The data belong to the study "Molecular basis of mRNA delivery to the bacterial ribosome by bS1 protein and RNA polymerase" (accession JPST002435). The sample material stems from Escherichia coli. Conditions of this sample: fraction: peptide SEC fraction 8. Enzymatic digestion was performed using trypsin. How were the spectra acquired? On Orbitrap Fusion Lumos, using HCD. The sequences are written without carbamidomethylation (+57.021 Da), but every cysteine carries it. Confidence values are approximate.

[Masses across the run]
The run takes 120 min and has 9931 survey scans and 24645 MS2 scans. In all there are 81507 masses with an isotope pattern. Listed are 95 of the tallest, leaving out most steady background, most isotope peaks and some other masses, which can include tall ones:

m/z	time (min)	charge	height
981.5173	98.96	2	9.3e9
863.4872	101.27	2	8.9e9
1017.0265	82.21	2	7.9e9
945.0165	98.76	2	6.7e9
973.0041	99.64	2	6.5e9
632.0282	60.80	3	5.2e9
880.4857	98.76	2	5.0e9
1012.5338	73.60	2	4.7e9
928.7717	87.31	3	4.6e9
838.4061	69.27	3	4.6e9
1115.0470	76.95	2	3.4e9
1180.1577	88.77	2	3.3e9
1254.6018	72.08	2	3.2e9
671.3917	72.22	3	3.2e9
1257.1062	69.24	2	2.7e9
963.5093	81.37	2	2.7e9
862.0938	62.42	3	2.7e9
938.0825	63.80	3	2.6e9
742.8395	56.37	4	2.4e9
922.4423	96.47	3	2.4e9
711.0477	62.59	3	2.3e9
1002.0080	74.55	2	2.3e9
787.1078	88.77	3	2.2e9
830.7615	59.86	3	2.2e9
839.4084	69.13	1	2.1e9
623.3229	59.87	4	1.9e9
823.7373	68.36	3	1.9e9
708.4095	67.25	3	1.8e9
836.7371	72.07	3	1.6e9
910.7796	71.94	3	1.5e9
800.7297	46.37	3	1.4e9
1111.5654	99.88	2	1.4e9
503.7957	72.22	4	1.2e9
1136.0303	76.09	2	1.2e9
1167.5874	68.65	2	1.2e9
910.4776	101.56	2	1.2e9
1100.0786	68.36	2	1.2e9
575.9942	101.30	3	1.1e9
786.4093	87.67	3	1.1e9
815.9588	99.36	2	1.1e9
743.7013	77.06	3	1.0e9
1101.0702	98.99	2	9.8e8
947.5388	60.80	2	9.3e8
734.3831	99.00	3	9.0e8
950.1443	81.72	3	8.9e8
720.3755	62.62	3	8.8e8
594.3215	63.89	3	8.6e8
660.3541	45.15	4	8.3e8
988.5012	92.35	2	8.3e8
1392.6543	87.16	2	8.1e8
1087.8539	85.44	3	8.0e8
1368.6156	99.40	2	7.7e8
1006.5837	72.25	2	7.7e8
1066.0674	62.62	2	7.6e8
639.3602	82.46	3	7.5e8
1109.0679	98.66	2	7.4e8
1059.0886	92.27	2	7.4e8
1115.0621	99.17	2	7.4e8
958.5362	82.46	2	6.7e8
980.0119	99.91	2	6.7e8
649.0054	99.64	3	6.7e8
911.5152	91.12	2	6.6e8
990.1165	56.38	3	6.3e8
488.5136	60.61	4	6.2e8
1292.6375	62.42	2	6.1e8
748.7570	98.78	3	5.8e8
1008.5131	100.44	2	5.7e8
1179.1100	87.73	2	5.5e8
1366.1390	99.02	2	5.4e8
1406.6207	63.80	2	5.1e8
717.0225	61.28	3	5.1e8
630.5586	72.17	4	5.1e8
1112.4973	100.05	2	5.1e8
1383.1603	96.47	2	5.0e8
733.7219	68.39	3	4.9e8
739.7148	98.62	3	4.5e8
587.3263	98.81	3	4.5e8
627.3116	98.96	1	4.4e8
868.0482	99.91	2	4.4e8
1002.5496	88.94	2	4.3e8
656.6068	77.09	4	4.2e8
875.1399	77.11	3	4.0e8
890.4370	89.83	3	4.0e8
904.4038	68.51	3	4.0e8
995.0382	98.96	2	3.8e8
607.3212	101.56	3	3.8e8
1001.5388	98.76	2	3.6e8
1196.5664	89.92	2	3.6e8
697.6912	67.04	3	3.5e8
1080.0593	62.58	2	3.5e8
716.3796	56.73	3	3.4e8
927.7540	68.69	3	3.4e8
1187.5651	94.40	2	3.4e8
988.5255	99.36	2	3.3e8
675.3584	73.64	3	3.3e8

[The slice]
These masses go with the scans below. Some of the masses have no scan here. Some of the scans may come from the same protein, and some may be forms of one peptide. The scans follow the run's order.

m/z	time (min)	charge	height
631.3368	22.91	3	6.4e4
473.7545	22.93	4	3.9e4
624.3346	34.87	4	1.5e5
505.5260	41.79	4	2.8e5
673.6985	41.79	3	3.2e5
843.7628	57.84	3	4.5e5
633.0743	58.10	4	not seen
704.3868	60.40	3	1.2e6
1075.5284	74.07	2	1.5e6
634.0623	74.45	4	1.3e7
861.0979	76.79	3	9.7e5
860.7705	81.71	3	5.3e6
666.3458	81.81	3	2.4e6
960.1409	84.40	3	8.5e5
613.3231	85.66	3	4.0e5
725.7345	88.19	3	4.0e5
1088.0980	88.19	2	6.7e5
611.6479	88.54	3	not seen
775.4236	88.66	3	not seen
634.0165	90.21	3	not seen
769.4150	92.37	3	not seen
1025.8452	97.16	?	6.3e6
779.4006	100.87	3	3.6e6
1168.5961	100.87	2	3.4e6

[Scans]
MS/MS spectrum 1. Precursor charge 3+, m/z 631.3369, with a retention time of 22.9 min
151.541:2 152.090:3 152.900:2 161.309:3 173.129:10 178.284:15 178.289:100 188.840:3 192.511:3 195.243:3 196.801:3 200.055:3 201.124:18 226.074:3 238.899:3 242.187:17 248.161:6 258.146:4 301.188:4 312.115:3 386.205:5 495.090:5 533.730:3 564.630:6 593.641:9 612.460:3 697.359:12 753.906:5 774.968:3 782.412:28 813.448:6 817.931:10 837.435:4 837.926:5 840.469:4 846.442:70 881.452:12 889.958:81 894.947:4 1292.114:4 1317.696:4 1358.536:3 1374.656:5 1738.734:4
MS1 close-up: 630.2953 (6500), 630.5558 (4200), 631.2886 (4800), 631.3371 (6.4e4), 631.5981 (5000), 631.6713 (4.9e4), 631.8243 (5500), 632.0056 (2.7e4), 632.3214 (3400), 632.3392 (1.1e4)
Ions assigned: 173.129 (a2); 201.124 (b2); 248.161 (y2); 258.146 (b3); 386.205 (b5); 564.630 (y16+++); 593.641 (y17+++); 697.359 (y12++); 753.906 (y13++); 782.412 (y14++); 813.448 (y7); 817.931 (y15++); 837.435 (y16-H2O++); 837.926 (y16-NH3++); 846.442 (y16++); 881.452 (y17-NH3++); 889.958 (y17++)
Ranked matches:
1. ISGAGIQESHVHDVTITK - 90%

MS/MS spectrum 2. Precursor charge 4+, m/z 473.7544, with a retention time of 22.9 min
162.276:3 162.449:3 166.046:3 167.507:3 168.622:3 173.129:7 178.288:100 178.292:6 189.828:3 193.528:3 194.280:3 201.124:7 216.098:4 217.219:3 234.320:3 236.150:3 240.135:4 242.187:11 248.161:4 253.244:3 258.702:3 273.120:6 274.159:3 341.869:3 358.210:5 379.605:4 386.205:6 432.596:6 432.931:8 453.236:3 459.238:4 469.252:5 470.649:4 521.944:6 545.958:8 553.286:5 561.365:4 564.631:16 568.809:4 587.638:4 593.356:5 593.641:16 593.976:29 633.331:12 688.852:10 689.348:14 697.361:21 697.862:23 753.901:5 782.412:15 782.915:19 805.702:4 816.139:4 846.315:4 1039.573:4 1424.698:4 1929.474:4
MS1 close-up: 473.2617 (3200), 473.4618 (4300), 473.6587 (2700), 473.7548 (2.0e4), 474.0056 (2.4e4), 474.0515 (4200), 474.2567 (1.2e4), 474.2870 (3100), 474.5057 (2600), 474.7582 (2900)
The same neutral mass as scan 1, at another charge and at about the same time. Recurring here: scan 1's b2, b5, y2, y12++, y13++, y14++, y16+++ and y17+++.
Ions assigned: 173.129 (a2); 201.124 (b2); 216.098 (int SGA); 240.135 (b3-H2O); 248.161 (y2); 273.120 (int SGAG); 358.210 (a5); 386.205 (b5); 469.252 (parent-H2O++++); 521.944 (y14+++); 561.365 (y5); 564.631 (y16+++); 568.809 (y10++); 593.641 (y17+++); 593.976 (y17+++ isotope); 633.331 (y11++); 688.852 (y12-NH3++); 689.348 (y12-NH3++ isotope); 697.361 (y12++); 697.862 (y12++ isotope); 753.901 (y13++); 782.412 (y14++); 782.915 (y14++ isotope)
Ranked matches:
1. ISGAGIQESHVHDVTITK - 99%

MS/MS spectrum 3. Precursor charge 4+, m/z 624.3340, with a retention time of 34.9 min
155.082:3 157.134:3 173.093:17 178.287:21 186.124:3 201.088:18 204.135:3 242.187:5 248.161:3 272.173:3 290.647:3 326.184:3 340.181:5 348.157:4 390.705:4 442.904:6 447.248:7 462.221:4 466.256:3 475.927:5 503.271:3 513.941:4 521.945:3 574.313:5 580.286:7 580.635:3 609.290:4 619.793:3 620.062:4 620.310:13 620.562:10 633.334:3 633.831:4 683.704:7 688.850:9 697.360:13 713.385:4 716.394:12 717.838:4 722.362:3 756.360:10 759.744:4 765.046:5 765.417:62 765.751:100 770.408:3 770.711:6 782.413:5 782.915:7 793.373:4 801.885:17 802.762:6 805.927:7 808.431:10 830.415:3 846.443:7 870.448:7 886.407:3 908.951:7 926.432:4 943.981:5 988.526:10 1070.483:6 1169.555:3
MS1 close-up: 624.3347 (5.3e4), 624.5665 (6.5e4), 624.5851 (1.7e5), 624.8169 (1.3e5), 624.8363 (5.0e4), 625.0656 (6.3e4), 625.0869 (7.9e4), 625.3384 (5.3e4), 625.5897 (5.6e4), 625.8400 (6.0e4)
Against scan 1, the neutral mass is about 602.32 Da heavier. Recurring here: scan 1's y2, y12++, y14++ and y16++. Shifted by that mass, divided by the ion's charge: scan 1's b5 to 988.526 (b10 here), y16+++ to 765.417 (y21+++ here).
Ions assigned: 173.093 (a2); 201.088 (b2); 248.161 (y2); 348.157 (b3); 466.256 (b9++); 521.945 (y14+++); 574.313 (y21++++); 633.334 (y11++); 633.831 (y11++ isotope); 688.850 (y12-NH3++); 697.360 (y12++); 716.394 (y20+++); 765.417 (y21+++); 765.751 (y21+++ isotope); 782.413 (y14++); 782.915 (y14++ isotope); 808.431 (y22+++); 846.443 (y16++); 988.526 (b10)
Ranked matches:
1. AEFVRISGAGIQESHVHDVTITK - 90%
Likely also present: GKEQHVTIPAHQVNAEFFEEGK, charge 4, m/z 624.57; its peaks: 186.124 (b2); 204.135 (y2); 462.221 (y4); 580.286 (b5); 609.290 (y5); 756.360 (y6); 1070.483 (y9); 1169.555 (y10)

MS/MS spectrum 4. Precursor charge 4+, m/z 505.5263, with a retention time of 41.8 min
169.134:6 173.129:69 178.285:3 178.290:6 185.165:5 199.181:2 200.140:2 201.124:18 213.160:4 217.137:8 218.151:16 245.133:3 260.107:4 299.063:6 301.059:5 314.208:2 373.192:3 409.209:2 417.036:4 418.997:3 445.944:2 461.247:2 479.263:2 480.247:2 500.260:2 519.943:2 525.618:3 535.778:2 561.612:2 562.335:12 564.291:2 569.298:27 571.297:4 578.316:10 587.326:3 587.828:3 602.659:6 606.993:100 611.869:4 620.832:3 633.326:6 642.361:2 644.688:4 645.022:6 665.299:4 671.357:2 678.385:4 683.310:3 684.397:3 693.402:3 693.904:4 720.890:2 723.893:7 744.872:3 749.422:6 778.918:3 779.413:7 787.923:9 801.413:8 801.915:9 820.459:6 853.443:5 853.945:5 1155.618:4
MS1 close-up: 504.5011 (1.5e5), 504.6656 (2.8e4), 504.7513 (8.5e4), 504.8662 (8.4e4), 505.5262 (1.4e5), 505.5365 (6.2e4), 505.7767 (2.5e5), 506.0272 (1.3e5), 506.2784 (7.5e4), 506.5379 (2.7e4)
Ions assigned: 173.129 (a2); 200.140 (y2-H2O); 201.124 (b2); 217.137 (int IM-CO); 218.151 (y2); 245.133 (int IM); 260.107 (int MQ); 314.208 (b3); 373.192 (int IMQ); 479.263 (y9++); 480.247 (y4); 525.618 (y14+++); 569.298 (y15+++); 578.316 (y11++); 606.993 (y16+++); 642.361 (y12++); 644.688 (y17+++); 645.022 (y17+++ isotope); 671.357 (b12++); 678.385 (y6); 720.890 (b13++); 723.893 (y13++); 749.422 (y7); 778.918 (y14-H2O++); 779.413 (y14-NH3++); 787.923 (y14++); 820.459 (y8); 853.443 (y15++); 853.945 (y15++ isotope); 1155.618 (y11)
Ranked matches:
1. SLIMQYKPTHAAVVFDAK - 99%

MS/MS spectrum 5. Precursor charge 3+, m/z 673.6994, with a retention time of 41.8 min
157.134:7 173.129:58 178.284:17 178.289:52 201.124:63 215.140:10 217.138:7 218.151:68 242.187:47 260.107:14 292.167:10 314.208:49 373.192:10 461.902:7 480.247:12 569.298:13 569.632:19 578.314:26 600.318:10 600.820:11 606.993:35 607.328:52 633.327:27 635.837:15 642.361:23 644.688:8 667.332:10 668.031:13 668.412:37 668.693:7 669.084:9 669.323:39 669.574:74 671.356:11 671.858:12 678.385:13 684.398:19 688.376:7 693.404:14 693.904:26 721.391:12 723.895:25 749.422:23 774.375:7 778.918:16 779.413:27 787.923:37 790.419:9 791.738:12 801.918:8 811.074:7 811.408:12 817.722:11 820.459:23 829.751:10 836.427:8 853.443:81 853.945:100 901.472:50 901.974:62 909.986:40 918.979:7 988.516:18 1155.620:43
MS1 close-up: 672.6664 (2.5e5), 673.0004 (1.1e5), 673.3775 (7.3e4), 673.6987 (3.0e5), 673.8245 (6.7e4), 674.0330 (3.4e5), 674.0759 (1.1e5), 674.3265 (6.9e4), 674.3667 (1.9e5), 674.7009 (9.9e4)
Same neutral mass as scan 4, at another charge and at about the same time. Recurring here: that scan's y11++, y12++, y13++, y14++, y15++, y15+++, y16+++ and y17+++.
Ions assigned: 173.129 (a2); 201.124 (b2); 218.151 (y2); 260.107 (int MQ); 292.167 (int YK); 314.208 (b3); 373.192 (int IMQ); 480.247 (y4); 569.298 (y15+++); 569.632 (y15+++ isotope); 578.314 (y11++); 600.318 (b10++); 600.820 (b10++ isotope); 606.993 (y16+++); 607.328 (y16+++ isotope); 635.837 (b11++); 642.361 (y12++); 644.688 (y17+++); 671.356 (b12++); 671.858 (b12++ isotope); 678.385 (y6); 723.895 (y13++); 749.422 (y7); 778.918 (y14-H2O++); 779.413 (y14-NH3++); 787.923 (y14++); 820.459 (y8); 853.443 (y15++); 853.945 (y15++ isotope); 901.472 (b16++); 901.974 (b16++ isotope); 909.986 (y16++); 1155.620 (y11)
Ranked matches:
1. SLIMQYKPTHAAVVFDAK - 99%

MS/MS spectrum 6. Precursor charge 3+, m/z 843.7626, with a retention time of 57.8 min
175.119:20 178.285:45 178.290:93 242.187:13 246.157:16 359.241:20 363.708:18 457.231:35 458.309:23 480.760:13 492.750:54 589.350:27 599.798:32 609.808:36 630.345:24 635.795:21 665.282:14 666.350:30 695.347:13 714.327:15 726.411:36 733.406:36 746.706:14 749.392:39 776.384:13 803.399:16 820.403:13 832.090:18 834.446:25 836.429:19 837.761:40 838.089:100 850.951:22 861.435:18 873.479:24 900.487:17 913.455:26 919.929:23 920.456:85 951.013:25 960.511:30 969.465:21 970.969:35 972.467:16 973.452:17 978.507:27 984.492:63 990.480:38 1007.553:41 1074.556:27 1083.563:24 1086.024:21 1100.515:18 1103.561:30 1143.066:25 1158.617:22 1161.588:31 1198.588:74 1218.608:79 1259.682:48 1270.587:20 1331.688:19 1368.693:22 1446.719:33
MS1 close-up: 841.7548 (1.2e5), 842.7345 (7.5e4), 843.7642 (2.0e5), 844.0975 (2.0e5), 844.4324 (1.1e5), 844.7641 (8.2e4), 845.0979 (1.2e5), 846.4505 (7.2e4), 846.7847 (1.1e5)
Ions assigned: 175.119 (y1); 246.157 (y2); 359.241 (y3); 363.708 (y6++); 457.231 (b8++); 458.309 (y4); 480.760 (y8++); 492.750 (b9++); 589.350 (y5); 599.798 (b11++); 609.808 (y11++); 666.350 (y12++); 695.347 (b6); 726.411 (y6); 776.384 (b15-H2O++); 837.761 (parent-H2O+++); 838.089 (parent-NH3+++); 873.479 (y7); 913.455 (b8); 960.511 (y8); 970.969 (b18++); 984.492 (b9); 1074.556 (y9); 1083.563 (b10); 1086.024 (b20++); 1161.588 (y10); 1198.588 (b11); 1218.608 (y11); 1331.688 (y12); 1368.693 (b13); 1446.719 (y13)
Ranked matches:
1. SPRPQEFAAVDLGSNSFHMVIAR - 99%

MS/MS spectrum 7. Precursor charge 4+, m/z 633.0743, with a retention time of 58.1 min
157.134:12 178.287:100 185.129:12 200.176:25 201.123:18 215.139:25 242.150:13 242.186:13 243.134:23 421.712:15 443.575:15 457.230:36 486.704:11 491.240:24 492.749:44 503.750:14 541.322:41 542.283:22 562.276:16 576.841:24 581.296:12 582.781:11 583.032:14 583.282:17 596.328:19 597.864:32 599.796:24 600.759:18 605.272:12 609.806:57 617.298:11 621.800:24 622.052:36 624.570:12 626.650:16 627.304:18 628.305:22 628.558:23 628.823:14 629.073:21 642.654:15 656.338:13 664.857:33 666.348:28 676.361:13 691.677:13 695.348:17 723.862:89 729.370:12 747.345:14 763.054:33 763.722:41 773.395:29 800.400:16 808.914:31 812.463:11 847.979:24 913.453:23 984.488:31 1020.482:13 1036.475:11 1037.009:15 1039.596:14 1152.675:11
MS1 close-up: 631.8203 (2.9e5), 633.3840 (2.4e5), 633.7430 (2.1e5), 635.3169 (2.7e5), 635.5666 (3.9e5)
Same neutral mass as scan 6, in a different charge state and at about the same time. Recurring here: scan 6's b6, b8, b8++, b9, b9++, b11++, y11++ and y12++.
Ions assigned: 242.150 (int AAV); 421.712 (b7++); 457.230 (b8++); 492.749 (b9++); 542.283 (b10++); 581.296 (y10++); 599.796 (b11++); 609.806 (y11++); 656.338 (b12++); 666.348 (y12++); 695.348 (b6); 723.862 (y13++); 773.395 (y14++); 800.400 (y15-NH3++); 808.914 (y15++); 913.453 (b8); 984.488 (b9)
Ranked matches:
1. SPRPQEFAAVDLGSNSFHMVIAR - 90%

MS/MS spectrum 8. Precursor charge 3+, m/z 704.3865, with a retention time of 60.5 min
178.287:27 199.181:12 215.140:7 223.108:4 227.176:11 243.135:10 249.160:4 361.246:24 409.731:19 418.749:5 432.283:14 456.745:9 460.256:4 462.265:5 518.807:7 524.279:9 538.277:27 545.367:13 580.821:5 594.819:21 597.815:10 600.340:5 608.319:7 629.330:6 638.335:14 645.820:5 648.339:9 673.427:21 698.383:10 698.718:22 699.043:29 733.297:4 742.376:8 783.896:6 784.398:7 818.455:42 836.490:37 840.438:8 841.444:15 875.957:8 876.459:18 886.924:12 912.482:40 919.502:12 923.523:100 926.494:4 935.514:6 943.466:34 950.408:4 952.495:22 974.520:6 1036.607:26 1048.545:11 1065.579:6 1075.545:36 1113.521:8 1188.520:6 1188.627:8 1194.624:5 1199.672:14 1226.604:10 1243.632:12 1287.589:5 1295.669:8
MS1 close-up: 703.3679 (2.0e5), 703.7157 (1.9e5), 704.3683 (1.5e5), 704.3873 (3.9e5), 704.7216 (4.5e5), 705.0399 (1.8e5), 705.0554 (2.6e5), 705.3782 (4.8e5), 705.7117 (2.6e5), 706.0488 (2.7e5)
Ions assigned: 215.140 (a2); 243.135 (b2); 361.246 (y3); 418.749 (y7++); 432.283 (y4); 456.745 (b8++); 462.265 (y8++); 518.807 (y9++); 538.277 (b9++); 545.367 (y5); 594.819 (b10++); 600.340 (y10++); 629.330 (b11-H2O++); 638.335 (b11++); 673.427 (y6); 698.383 (parent-H2O+++); 698.718 (parent-NH3+++); 742.376 (b6); 783.896 (b13++); 784.398 (b13++ isotope); 836.490 (y7); 840.438 (b14++); 841.444 (b7); 875.957 (b15++); 912.482 (b8); 923.523 (y8); 1036.607 (y9); 1075.545 (b9); 1188.627 (b10); 1199.672 (y10)
Ranked matches:
1. LEQNKEVAYLSYQLATIK - 99%

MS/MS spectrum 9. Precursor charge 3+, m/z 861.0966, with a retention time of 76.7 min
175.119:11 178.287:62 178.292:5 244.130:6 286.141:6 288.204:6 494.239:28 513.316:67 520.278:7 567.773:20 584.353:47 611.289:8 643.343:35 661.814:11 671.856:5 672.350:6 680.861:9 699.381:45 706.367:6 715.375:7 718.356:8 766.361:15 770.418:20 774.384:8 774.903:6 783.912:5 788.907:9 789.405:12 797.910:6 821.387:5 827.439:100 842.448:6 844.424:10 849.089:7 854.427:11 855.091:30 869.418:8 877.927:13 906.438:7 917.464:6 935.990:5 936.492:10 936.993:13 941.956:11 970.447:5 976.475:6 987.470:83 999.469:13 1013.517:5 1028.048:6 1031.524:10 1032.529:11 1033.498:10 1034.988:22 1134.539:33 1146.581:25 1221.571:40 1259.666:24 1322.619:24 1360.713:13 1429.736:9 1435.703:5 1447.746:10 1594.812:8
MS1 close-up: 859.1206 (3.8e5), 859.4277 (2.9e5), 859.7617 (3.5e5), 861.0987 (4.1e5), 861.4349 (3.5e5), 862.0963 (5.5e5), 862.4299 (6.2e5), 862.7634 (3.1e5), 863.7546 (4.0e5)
Ions assigned: 175.119 (y1); 244.130 (b2); 286.141 (int IN(+0.98)G); 288.204 (y2); 494.239 (y9++); 513.316 (y4); 520.278 (b4); 567.773 (y10++); 584.353 (y5); 611.289 (y11++); 661.814 (y12++); 671.856 (b12-H2O++); 672.350 (b12-NH3++); 680.861 (b12++); 699.381 (y6); 715.375 (b13-H2O++); 718.356 (y13++); 770.418 (y7); 774.903 (y14++); 788.907 (b14-H2O++); 789.405 (b14-NH3++); 797.910 (b14++); 827.439 (y8); 844.424 (b7-NH3); 855.091 (parent-H2O+++); 869.418 (b15-NH3++); 877.927 (b15++); 906.438 (b16++); 917.464 (y17++); 941.956 (b17++); 970.447 (y9-NH3); 976.475 (b8); 987.470 (y9); 999.469 (b18++); 1033.498 (b9); 1034.988 (b19++); 1134.539 (y10); 1146.581 (b10); 1221.571 (y11); 1259.666 (b11); 1322.619 (y12); 1360.713 (b12); 1429.736 (b13-H2O); 1435.703 (y13); 1447.746 (b13); 1594.812 (b14)
Ranked matches:
1. DKYLNNIN(+0.98)GLLTSFCGADAPQLR - 90%
2. DKYLNN(+0.98)INGLLTSFCGADAPQLR - 5%
The fragments leave the site open.

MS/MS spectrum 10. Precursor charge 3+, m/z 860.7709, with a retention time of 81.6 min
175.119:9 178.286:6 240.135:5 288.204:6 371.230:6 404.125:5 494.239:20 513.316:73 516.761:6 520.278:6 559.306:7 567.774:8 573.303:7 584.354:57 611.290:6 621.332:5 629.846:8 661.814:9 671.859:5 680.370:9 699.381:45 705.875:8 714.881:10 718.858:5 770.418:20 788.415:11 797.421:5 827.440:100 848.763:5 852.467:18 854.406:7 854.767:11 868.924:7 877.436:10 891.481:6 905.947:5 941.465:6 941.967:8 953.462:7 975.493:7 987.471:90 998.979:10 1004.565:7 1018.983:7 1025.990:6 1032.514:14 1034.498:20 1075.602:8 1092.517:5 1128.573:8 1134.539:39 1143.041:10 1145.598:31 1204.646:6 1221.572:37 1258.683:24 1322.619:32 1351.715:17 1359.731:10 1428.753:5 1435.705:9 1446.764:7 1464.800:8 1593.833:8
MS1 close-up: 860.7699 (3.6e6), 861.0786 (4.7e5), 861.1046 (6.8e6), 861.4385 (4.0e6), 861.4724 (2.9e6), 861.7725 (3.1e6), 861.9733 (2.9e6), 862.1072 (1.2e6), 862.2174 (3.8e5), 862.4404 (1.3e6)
Compared with scan 9, the neutral mass is about 0.98 Da lighter. Recurring here: that scan's y9++, y10, y10++, y11, y11++, y12, y12++ and y13. Shifted by that mass: that scan's b8 to 975.493, b9 to 1032.514, b10 to 1145.598, b11 to 1258.683, b12 to 1359.731.
Ions assigned: 175.119 (y1); 288.204 (y2); 404.125 (int CGAD); 494.239 (y9++); 513.316 (y4); 516.761 (b9++); 520.278 (b4); 567.774 (y10++); 573.303 (b10++); 584.354 (y5); 611.290 (y11++); 621.332 (b11-NH3++); 629.846 (b11++); 661.814 (y12++); 671.859 (b12-NH3++); 680.370 (b12++); 699.381 (y6); 714.881 (b13-H2O++); 770.418 (y7); 788.415 (b14-H2O++); 797.421 (b14++); 827.440 (y8); 854.767 (parent-H2O+++); 868.924 (b15-NH3++); 877.436 (b15++); 905.947 (b16++); 941.465 (b17++); 941.967 (b17++ isotope); 975.493 (b8); 987.471 (y9); 998.979 (b18++); 1025.990 (b19-NH3++); 1032.514 (b9); 1034.498 (b19++); 1128.573 (b10-NH3); 1134.539 (y10); 1145.598 (b10); 1221.572 (y11); 1258.683 (b11); 1322.619 (y12); 1359.731 (b12); 1428.753 (b13-H2O); 1435.705 (y13); 1446.764 (b13); 1593.833 (b14)
Ranked matches:
1. DKYLNNINGLLTSFCGADAPQLR - 99%

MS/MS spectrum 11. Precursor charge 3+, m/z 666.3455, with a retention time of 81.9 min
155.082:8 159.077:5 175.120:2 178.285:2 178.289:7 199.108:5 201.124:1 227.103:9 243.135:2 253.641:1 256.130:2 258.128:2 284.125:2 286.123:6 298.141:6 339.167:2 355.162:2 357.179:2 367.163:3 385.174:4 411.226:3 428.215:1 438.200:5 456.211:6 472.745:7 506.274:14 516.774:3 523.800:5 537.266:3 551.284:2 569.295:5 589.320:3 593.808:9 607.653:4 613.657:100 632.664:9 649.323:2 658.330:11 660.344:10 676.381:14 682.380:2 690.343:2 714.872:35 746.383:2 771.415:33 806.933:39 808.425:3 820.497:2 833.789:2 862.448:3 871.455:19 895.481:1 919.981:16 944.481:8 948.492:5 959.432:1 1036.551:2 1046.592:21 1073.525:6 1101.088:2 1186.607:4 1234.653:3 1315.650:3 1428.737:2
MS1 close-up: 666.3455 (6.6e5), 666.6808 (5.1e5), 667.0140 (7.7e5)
Ions assigned: 155.082 (int GP); 159.077 (b2); 175.120 (y1); 199.108 (int PE-CO); 227.103 (int PE); 243.135 (int LE); 253.641 (y4++); 256.130 (b3); 284.125 (int GPE); 298.141 (int PEA); 355.162 (int GPEA); 357.179 (a4); 367.163 (b4-H2O); 385.174 (b4); 411.226 (int PEAI); 428.215 (a5); 438.200 (b5-H2O); 456.211 (b5); 472.745 (y8++); 506.274 (y4); 537.266 (y9++); 551.284 (b6-H2O); 569.295 (b6); 593.808 (y10++); 613.657 (y16+++); 632.664 (y17+++); 649.323 (y11-H2O++); 658.330 (y11++); 660.344 (parent-H2O+++); 676.381 (y6); 682.380 (b7); 714.872 (y12++); 746.383 (b14++); 771.415 (y13++); 806.933 (y14++); 862.448 (y15-H2O++); 871.455 (y15++); 919.981 (y16++); 944.481 (y8); 948.492 (y17++); 1073.525 (y9); 1186.607 (y10); 1315.650 (y11); 1428.737 (y12)
Ranked matches:
1. TGPEAILELEHMGLPFSR - 99%

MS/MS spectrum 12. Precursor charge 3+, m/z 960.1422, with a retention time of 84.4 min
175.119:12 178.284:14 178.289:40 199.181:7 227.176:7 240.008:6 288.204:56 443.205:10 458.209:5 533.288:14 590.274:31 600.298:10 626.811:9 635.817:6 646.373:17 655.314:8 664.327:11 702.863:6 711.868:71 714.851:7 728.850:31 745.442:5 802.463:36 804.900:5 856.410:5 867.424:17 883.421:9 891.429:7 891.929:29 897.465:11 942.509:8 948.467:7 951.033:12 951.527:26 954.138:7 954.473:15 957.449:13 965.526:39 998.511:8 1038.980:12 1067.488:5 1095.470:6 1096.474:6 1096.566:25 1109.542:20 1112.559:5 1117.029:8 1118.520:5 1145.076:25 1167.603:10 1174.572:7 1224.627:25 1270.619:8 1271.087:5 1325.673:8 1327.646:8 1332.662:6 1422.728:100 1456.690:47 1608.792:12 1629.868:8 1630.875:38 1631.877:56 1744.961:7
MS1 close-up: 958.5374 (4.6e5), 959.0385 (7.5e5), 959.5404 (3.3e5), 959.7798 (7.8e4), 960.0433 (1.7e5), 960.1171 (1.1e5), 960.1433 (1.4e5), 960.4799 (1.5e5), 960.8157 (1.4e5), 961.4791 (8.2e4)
Ions assigned: 175.119 (y1); 288.204 (y2); 443.205 (b4); 458.209 (int PTGAM); 533.288 (y4); 590.274 (b5); 600.298 (b11++); 626.811 (b12-H2O++); 635.817 (b12++); 646.373 (y5); 664.327 (b13++); 702.863 (y13-H2O++); 711.868 (y13++); 728.850 (b14++); 745.442 (y6); 802.463 (y7); 804.900 (y15++); 856.410 (b17++); 883.421 (b18-NH3++); 891.929 (b18++); 897.465 (b8); 954.138 (parent-H2O+++); 954.473 (parent-NH3+++); 957.449 (b19++); 965.526 (y8); 998.511 (b9); 1038.980 (b20++); 1067.488 (b21++); 1096.566 (y9); 1112.559 (b10); 1117.029 (b22++); 1145.076 (y22++); 1167.603 (y10); 1224.627 (y11); 1270.619 (b12); 1325.673 (y12); 1327.646 (b13); 1422.728 (y13); 1456.690 (b14); 1608.792 (y15)
Ranked matches:
1. AYHAFPPLTNSAGEPTGAMYGVLNMLR - 99%

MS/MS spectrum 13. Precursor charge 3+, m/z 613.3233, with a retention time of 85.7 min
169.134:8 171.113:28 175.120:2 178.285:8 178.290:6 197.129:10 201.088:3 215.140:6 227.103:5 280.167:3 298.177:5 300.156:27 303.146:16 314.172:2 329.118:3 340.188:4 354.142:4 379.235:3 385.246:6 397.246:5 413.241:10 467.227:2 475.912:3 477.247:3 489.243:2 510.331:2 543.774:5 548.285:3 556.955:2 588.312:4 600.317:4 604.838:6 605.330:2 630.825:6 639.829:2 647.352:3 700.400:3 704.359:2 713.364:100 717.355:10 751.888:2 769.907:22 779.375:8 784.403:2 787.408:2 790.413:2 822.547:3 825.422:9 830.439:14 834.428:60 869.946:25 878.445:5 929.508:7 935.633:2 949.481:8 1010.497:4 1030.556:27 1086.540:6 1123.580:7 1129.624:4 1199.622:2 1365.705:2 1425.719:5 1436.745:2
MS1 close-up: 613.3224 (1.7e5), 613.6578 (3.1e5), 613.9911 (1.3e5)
Ions assigned: 171.113 (b2); 201.088 (int AE); 227.103 (int PE); 300.156 (b3); 303.146 (y2); 314.172 (int AEI); 340.188 (int EIP); 385.246 (a4); 413.241 (b4); 477.247 (int PELH); 543.774 (y9++); 548.285 (int PELHA); 600.317 (y10++); 647.352 (int PELHAV); 704.359 (y12-H2O++); 713.364 (y12++); 769.907 (y13++); 779.375 (y6); 825.422 (y14-H2O++); 834.428 (y14++); 869.946 (y15++); 878.445 (y7); 949.481 (y8); 1086.540 (y9); 1199.622 (y10); 1425.719 (y12)
Ranked matches:
1. VAEIPELHAVSEFIHF - 99%

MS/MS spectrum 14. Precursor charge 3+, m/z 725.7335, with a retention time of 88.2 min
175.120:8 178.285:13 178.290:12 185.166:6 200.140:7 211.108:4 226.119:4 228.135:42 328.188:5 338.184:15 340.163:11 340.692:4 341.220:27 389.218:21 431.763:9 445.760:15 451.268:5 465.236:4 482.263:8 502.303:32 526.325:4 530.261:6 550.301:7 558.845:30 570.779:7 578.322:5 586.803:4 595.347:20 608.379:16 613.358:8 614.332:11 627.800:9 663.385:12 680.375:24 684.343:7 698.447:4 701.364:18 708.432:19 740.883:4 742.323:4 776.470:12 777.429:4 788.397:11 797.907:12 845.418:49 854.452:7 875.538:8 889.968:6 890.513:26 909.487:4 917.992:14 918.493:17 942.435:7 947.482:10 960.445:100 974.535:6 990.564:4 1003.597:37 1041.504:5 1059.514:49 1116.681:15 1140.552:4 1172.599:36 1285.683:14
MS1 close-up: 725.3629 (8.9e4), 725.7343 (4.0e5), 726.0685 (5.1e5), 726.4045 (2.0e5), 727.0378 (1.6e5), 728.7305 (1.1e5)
Ions assigned: 175.120 (y1); 200.140 (a2); 211.108 (b2-NH3); 226.119 (int PQ); 228.135 (b2); 328.188 (int LVD); 338.184 (y2); 340.163 (int PQN); 341.220 (b3); 451.268 (y3); 530.261 (y9++); 550.301 (int PQNPL); 586.803 (y10++); 614.332 (y4); 663.385 (int PQNPLI); 680.375 (b6); 684.343 (y5-NH3); 701.364 (y5); 777.429 (b7); 788.397 (y6); 845.418 (y7); 890.513 (b8); 909.487 (y16-NH3++); 917.992 (y16++); 918.493 (y16++ isotope); 942.435 (y8-H2O); 960.445 (y8); 974.535 (y17++); 1003.597 (b9); 1041.504 (y9-H2O); 1059.514 (y9); 1116.681 (b10); 1172.599 (y10); 1285.683 (y11)
Ranked matches:
1. VQIPQNPLILVDGSSYLYR - 99%

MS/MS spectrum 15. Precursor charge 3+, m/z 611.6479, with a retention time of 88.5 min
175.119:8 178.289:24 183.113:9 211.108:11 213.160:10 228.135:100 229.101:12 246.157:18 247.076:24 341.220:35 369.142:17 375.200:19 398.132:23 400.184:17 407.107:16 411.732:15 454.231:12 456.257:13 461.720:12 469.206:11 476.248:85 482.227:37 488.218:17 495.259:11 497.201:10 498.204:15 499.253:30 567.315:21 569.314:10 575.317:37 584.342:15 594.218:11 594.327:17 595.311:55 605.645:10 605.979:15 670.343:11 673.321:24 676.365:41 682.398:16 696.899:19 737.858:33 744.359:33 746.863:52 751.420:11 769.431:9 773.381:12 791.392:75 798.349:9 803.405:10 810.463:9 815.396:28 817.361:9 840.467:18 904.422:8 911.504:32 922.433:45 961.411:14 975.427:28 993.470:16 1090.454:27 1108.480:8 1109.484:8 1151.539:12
Ions assigned: 175.119 (y1); 211.108 (b2-NH3); 228.135 (b2); 229.101 (int PM); 246.157 (y2); 247.076 (int MD); 341.220 (b3); 375.200 (y3); 461.720 (y8++); 476.248 (y4); 569.314 (b5); 575.317 (y5); 605.645 (parent-H2O+++); 605.979 (parent-NH3+++); 676.365 (y6); 682.398 (b6); 737.858 (y14-H2O++); 746.863 (y14++); 751.420 (b7-H2O); 769.431 (b7); 773.381 (y7-H2O); 791.392 (y7); 803.405 (y15++); 840.467 (b8); 904.422 (y8-H2O); 911.504 (b9); 922.433 (y8); 993.470 (y9); 1151.539 (y11)
Ranked matches:
1. LNIPMLSAAMDTVTEAR - 99%

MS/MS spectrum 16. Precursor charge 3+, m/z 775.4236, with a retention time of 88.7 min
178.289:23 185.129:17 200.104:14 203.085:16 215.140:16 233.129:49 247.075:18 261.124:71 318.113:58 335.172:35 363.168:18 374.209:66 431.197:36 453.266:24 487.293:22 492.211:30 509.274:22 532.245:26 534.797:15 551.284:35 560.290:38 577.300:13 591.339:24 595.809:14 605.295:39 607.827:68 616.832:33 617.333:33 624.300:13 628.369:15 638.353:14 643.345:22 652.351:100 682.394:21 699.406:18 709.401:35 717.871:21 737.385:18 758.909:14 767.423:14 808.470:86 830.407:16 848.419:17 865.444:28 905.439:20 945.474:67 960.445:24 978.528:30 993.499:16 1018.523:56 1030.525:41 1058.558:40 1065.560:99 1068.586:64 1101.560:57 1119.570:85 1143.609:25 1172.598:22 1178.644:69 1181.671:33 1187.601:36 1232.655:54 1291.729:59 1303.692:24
Ions assigned: 643.345 (y11++); 960.445 (y8); 1172.598 (y10)
Ranked matches:
1. M(+15.99)VQIPQNPLILVDGSSYLYR via the M+2 peak - 30%
2. STEIKTQVVVLGAGPAGYSAAFR via the M+2 peak - 10%
The fragments do not clearly separate these candidates.

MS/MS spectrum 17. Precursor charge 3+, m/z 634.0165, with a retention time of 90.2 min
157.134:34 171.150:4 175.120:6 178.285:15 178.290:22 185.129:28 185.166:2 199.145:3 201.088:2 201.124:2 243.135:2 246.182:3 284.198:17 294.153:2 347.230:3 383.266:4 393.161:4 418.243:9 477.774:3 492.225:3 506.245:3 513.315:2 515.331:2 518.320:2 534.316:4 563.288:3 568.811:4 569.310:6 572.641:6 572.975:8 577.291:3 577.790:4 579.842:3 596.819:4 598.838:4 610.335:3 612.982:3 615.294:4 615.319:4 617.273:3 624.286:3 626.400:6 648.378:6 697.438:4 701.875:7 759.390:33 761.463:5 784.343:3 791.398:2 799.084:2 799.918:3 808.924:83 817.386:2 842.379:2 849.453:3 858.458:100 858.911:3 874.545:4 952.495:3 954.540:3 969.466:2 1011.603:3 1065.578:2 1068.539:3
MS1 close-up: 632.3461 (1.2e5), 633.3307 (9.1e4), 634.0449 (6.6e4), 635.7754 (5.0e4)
Ions assigned: 157.134 (a2); 171.150 (int VV-CO); 185.129 (b2); 199.145 (int VV); 201.124 (int TV); 246.182 (y2); 284.198 (b3); 347.230 (y3); 383.266 (b4); 572.641 (y15+++); 572.975 (y15+++ isotope); 579.842 (y10++); 610.335 (y16+++); 648.378 (y6); 701.875 (y12++); 759.390 (y13++); 761.463 (y7); 799.918 (y14-H2O++); 808.924 (y14++); 849.453 (y15-H2O++); 858.458 (y15++); 874.545 (y8); 1011.603 (y9)
Ranked matches:
1. ALVVDDEFHLIGMITVK - 99%

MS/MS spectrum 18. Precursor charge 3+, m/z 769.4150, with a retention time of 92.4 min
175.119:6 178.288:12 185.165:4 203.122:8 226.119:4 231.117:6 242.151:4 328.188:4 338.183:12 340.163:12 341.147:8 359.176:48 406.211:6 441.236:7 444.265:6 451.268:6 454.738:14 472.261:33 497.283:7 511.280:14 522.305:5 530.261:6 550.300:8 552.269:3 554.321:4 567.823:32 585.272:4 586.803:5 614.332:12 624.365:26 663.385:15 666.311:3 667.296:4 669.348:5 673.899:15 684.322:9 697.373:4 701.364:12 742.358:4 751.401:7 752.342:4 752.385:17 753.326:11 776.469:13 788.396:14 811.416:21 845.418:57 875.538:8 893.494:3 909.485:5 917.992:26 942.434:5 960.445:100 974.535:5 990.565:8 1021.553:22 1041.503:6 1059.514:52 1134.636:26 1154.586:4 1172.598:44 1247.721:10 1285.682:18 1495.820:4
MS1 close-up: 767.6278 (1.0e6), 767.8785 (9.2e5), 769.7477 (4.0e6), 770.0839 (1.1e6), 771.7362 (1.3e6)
Against scan 14, the neutral mass is about 131.04 Da heavier. Recurring here: that scan's y8, y9, y9++, y10, y10++, y11, y16++ and y17++. Moved by the same mass: that scan's b2 to 359.176 (b3 here), b3 to 472.261 (b4 here), b6 to 811.416 (b7 here), b8 to 1021.553 (b9 here), b9 to 1134.636 (b10 here).
Ions assigned: 175.119 (y1); 203.122 (a2); 226.119 (int PQ); 231.117 (b2); 242.151 (int QI); 328.188 (int LVD); 338.183 (y2); 340.163 (int PQN); 359.176 (b3); 444.265 (a4); 451.268 (y3); 472.261 (b4); 530.261 (y9++); 550.300 (int PQNPL); 586.803 (y10++); 614.332 (y4); 663.385 (int PQNPLI); 697.373 (b6); 701.364 (y5); 788.396 (y6); 811.416 (b7); 845.418 (y7); 909.485 (y16-NH3++); 917.992 (y16++); 942.434 (y8-H2O); 960.445 (y8); 974.535 (y17++); 1021.553 (b9); 1041.503 (y9-H2O); 1059.514 (y9); 1134.636 (b10); 1154.586 (y10-H2O); 1172.598 (y10); 1247.721 (b11); 1285.682 (y11); 1495.820 (y13)
Ranked matches:
1. MVQIPQNPLILVDGSSYLYR - 99%

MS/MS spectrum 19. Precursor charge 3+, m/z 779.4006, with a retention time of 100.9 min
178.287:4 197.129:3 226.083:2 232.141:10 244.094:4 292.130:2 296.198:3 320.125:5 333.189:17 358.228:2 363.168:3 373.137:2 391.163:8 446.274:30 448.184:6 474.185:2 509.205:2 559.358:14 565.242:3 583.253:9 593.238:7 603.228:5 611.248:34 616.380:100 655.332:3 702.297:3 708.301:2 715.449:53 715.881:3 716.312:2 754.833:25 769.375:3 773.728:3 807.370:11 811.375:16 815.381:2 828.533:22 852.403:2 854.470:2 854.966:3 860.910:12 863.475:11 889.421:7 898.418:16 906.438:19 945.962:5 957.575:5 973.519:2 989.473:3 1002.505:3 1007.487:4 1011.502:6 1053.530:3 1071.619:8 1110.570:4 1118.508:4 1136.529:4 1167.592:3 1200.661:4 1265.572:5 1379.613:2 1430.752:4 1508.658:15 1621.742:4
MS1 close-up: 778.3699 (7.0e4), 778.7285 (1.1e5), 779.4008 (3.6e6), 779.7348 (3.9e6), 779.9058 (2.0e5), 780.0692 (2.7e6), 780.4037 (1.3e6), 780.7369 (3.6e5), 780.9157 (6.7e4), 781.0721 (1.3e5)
Ions assigned: 197.129 (int PV); 226.083 (int EN-H2O); 232.141 (y2); 244.094 (int EN); 292.130 (a3); 296.198 (int PVV); 320.125 (b3); 333.189 (y3); 358.228 (y7++); 363.168 (a4); 373.137 (int EEN); 391.163 (b4); 446.274 (y4); 448.184 (b5); 474.185 (int TEEN); 559.358 (y5); 583.253 (a6); 593.238 (b6-H2O); 611.248 (b6); 616.380 (y6); 655.332 (int PVVTEE); 708.301 (b7); 715.449 (y7); 715.881 (y13++); 773.728 (parent-NH3+++); 807.370 (b8); 828.533 (y8); 854.470 (y16-H2O++); 854.966 (y16-NH3++); 863.475 (y16++); 906.438 (b9); 957.575 (y9); 973.519 (y18++); 989.473 (b10-H2O); 1007.487 (b10); 1071.619 (y10); 1136.529 (b11); 1200.661 (y11); 1265.572 (b12); 1379.613 (b13); 1430.752 (y13); 1508.658 (b14); 1621.742 (b15)
Ranked matches:
1. N(+0.98)GFAGYPVVTEENELVGIITGR - 99%

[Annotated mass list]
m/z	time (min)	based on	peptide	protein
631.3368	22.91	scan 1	ISGAGIQESHVHDVTITK	guaB
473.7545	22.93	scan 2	ISGAGIQESHVHDVTITK	guaB
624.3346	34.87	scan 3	AEFVRISGAGIQESHVHDVTITK	guaB
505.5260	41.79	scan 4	SLIMQYKPTHAAVVFDAK	polA
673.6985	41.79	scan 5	SLIMQYKPTHAAVVFDAK	polA
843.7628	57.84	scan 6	SPRPQEFAAVDLGSNSFHMVIAR	ppx
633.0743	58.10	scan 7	SPRPQEFAAVDLGSNSFHMVIAR	ppx
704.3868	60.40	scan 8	LEQNKEVAYLSYQLATIK	polA
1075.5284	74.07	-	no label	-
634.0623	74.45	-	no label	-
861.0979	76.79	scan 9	DKYLNNIN(+0.98)GLLTSFCGADAPQLR (site uncertain)	dnaA
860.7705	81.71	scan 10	DKYLNNINGLLTSFCGADAPQLR	dnaA
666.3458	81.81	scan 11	TGPEAILELEHMGLPFSR	sdhA
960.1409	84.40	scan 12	AYHAFPPLTNSAGEPTGAMYGVLNMLR	polA
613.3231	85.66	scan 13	VAEIPELHAVSEFIHF	purB
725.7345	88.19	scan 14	VQIPQNPLILVDGSSYLYR	polA
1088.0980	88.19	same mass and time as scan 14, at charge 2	VQIPQNPLILVDGSSYLYR	polA
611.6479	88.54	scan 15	LNIPMLSAAMDTVTEAR	guaB
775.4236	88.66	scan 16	M(+15.99)VQIPQNPLILVDGSSYLYR via the M+2 peak (only a guess)	polA, if the peptide is right
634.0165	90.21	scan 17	ALVVDDEFHLIGMITVK	guaB
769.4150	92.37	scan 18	MVQIPQNPLILVDGSSYLYR	polA
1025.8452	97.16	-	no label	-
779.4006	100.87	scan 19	N(+0.98)GFAGYPVVTEENELVGIITGR	guaB
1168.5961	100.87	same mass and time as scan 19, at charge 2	N(+0.98)GFAGYPVVTEENELVGIITGR	guaB

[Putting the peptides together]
- Scans 1, 2, 3, 15, 17 and 19: 5 peptides of Inosine-5'-monophosphate dehydrogenase (guaB, P0ADG8). These scans cover residues 40-56, 116-137, 183-199 and 457-479 of its 488 residues.
- Scans 4, 5, 8, 12, 14 and 18: 5 peptides of DNA polymerase I (polA, P00582). These scans cover residues 1-65 and 236-253 of its 928 residues. Scan 16 may belong here too.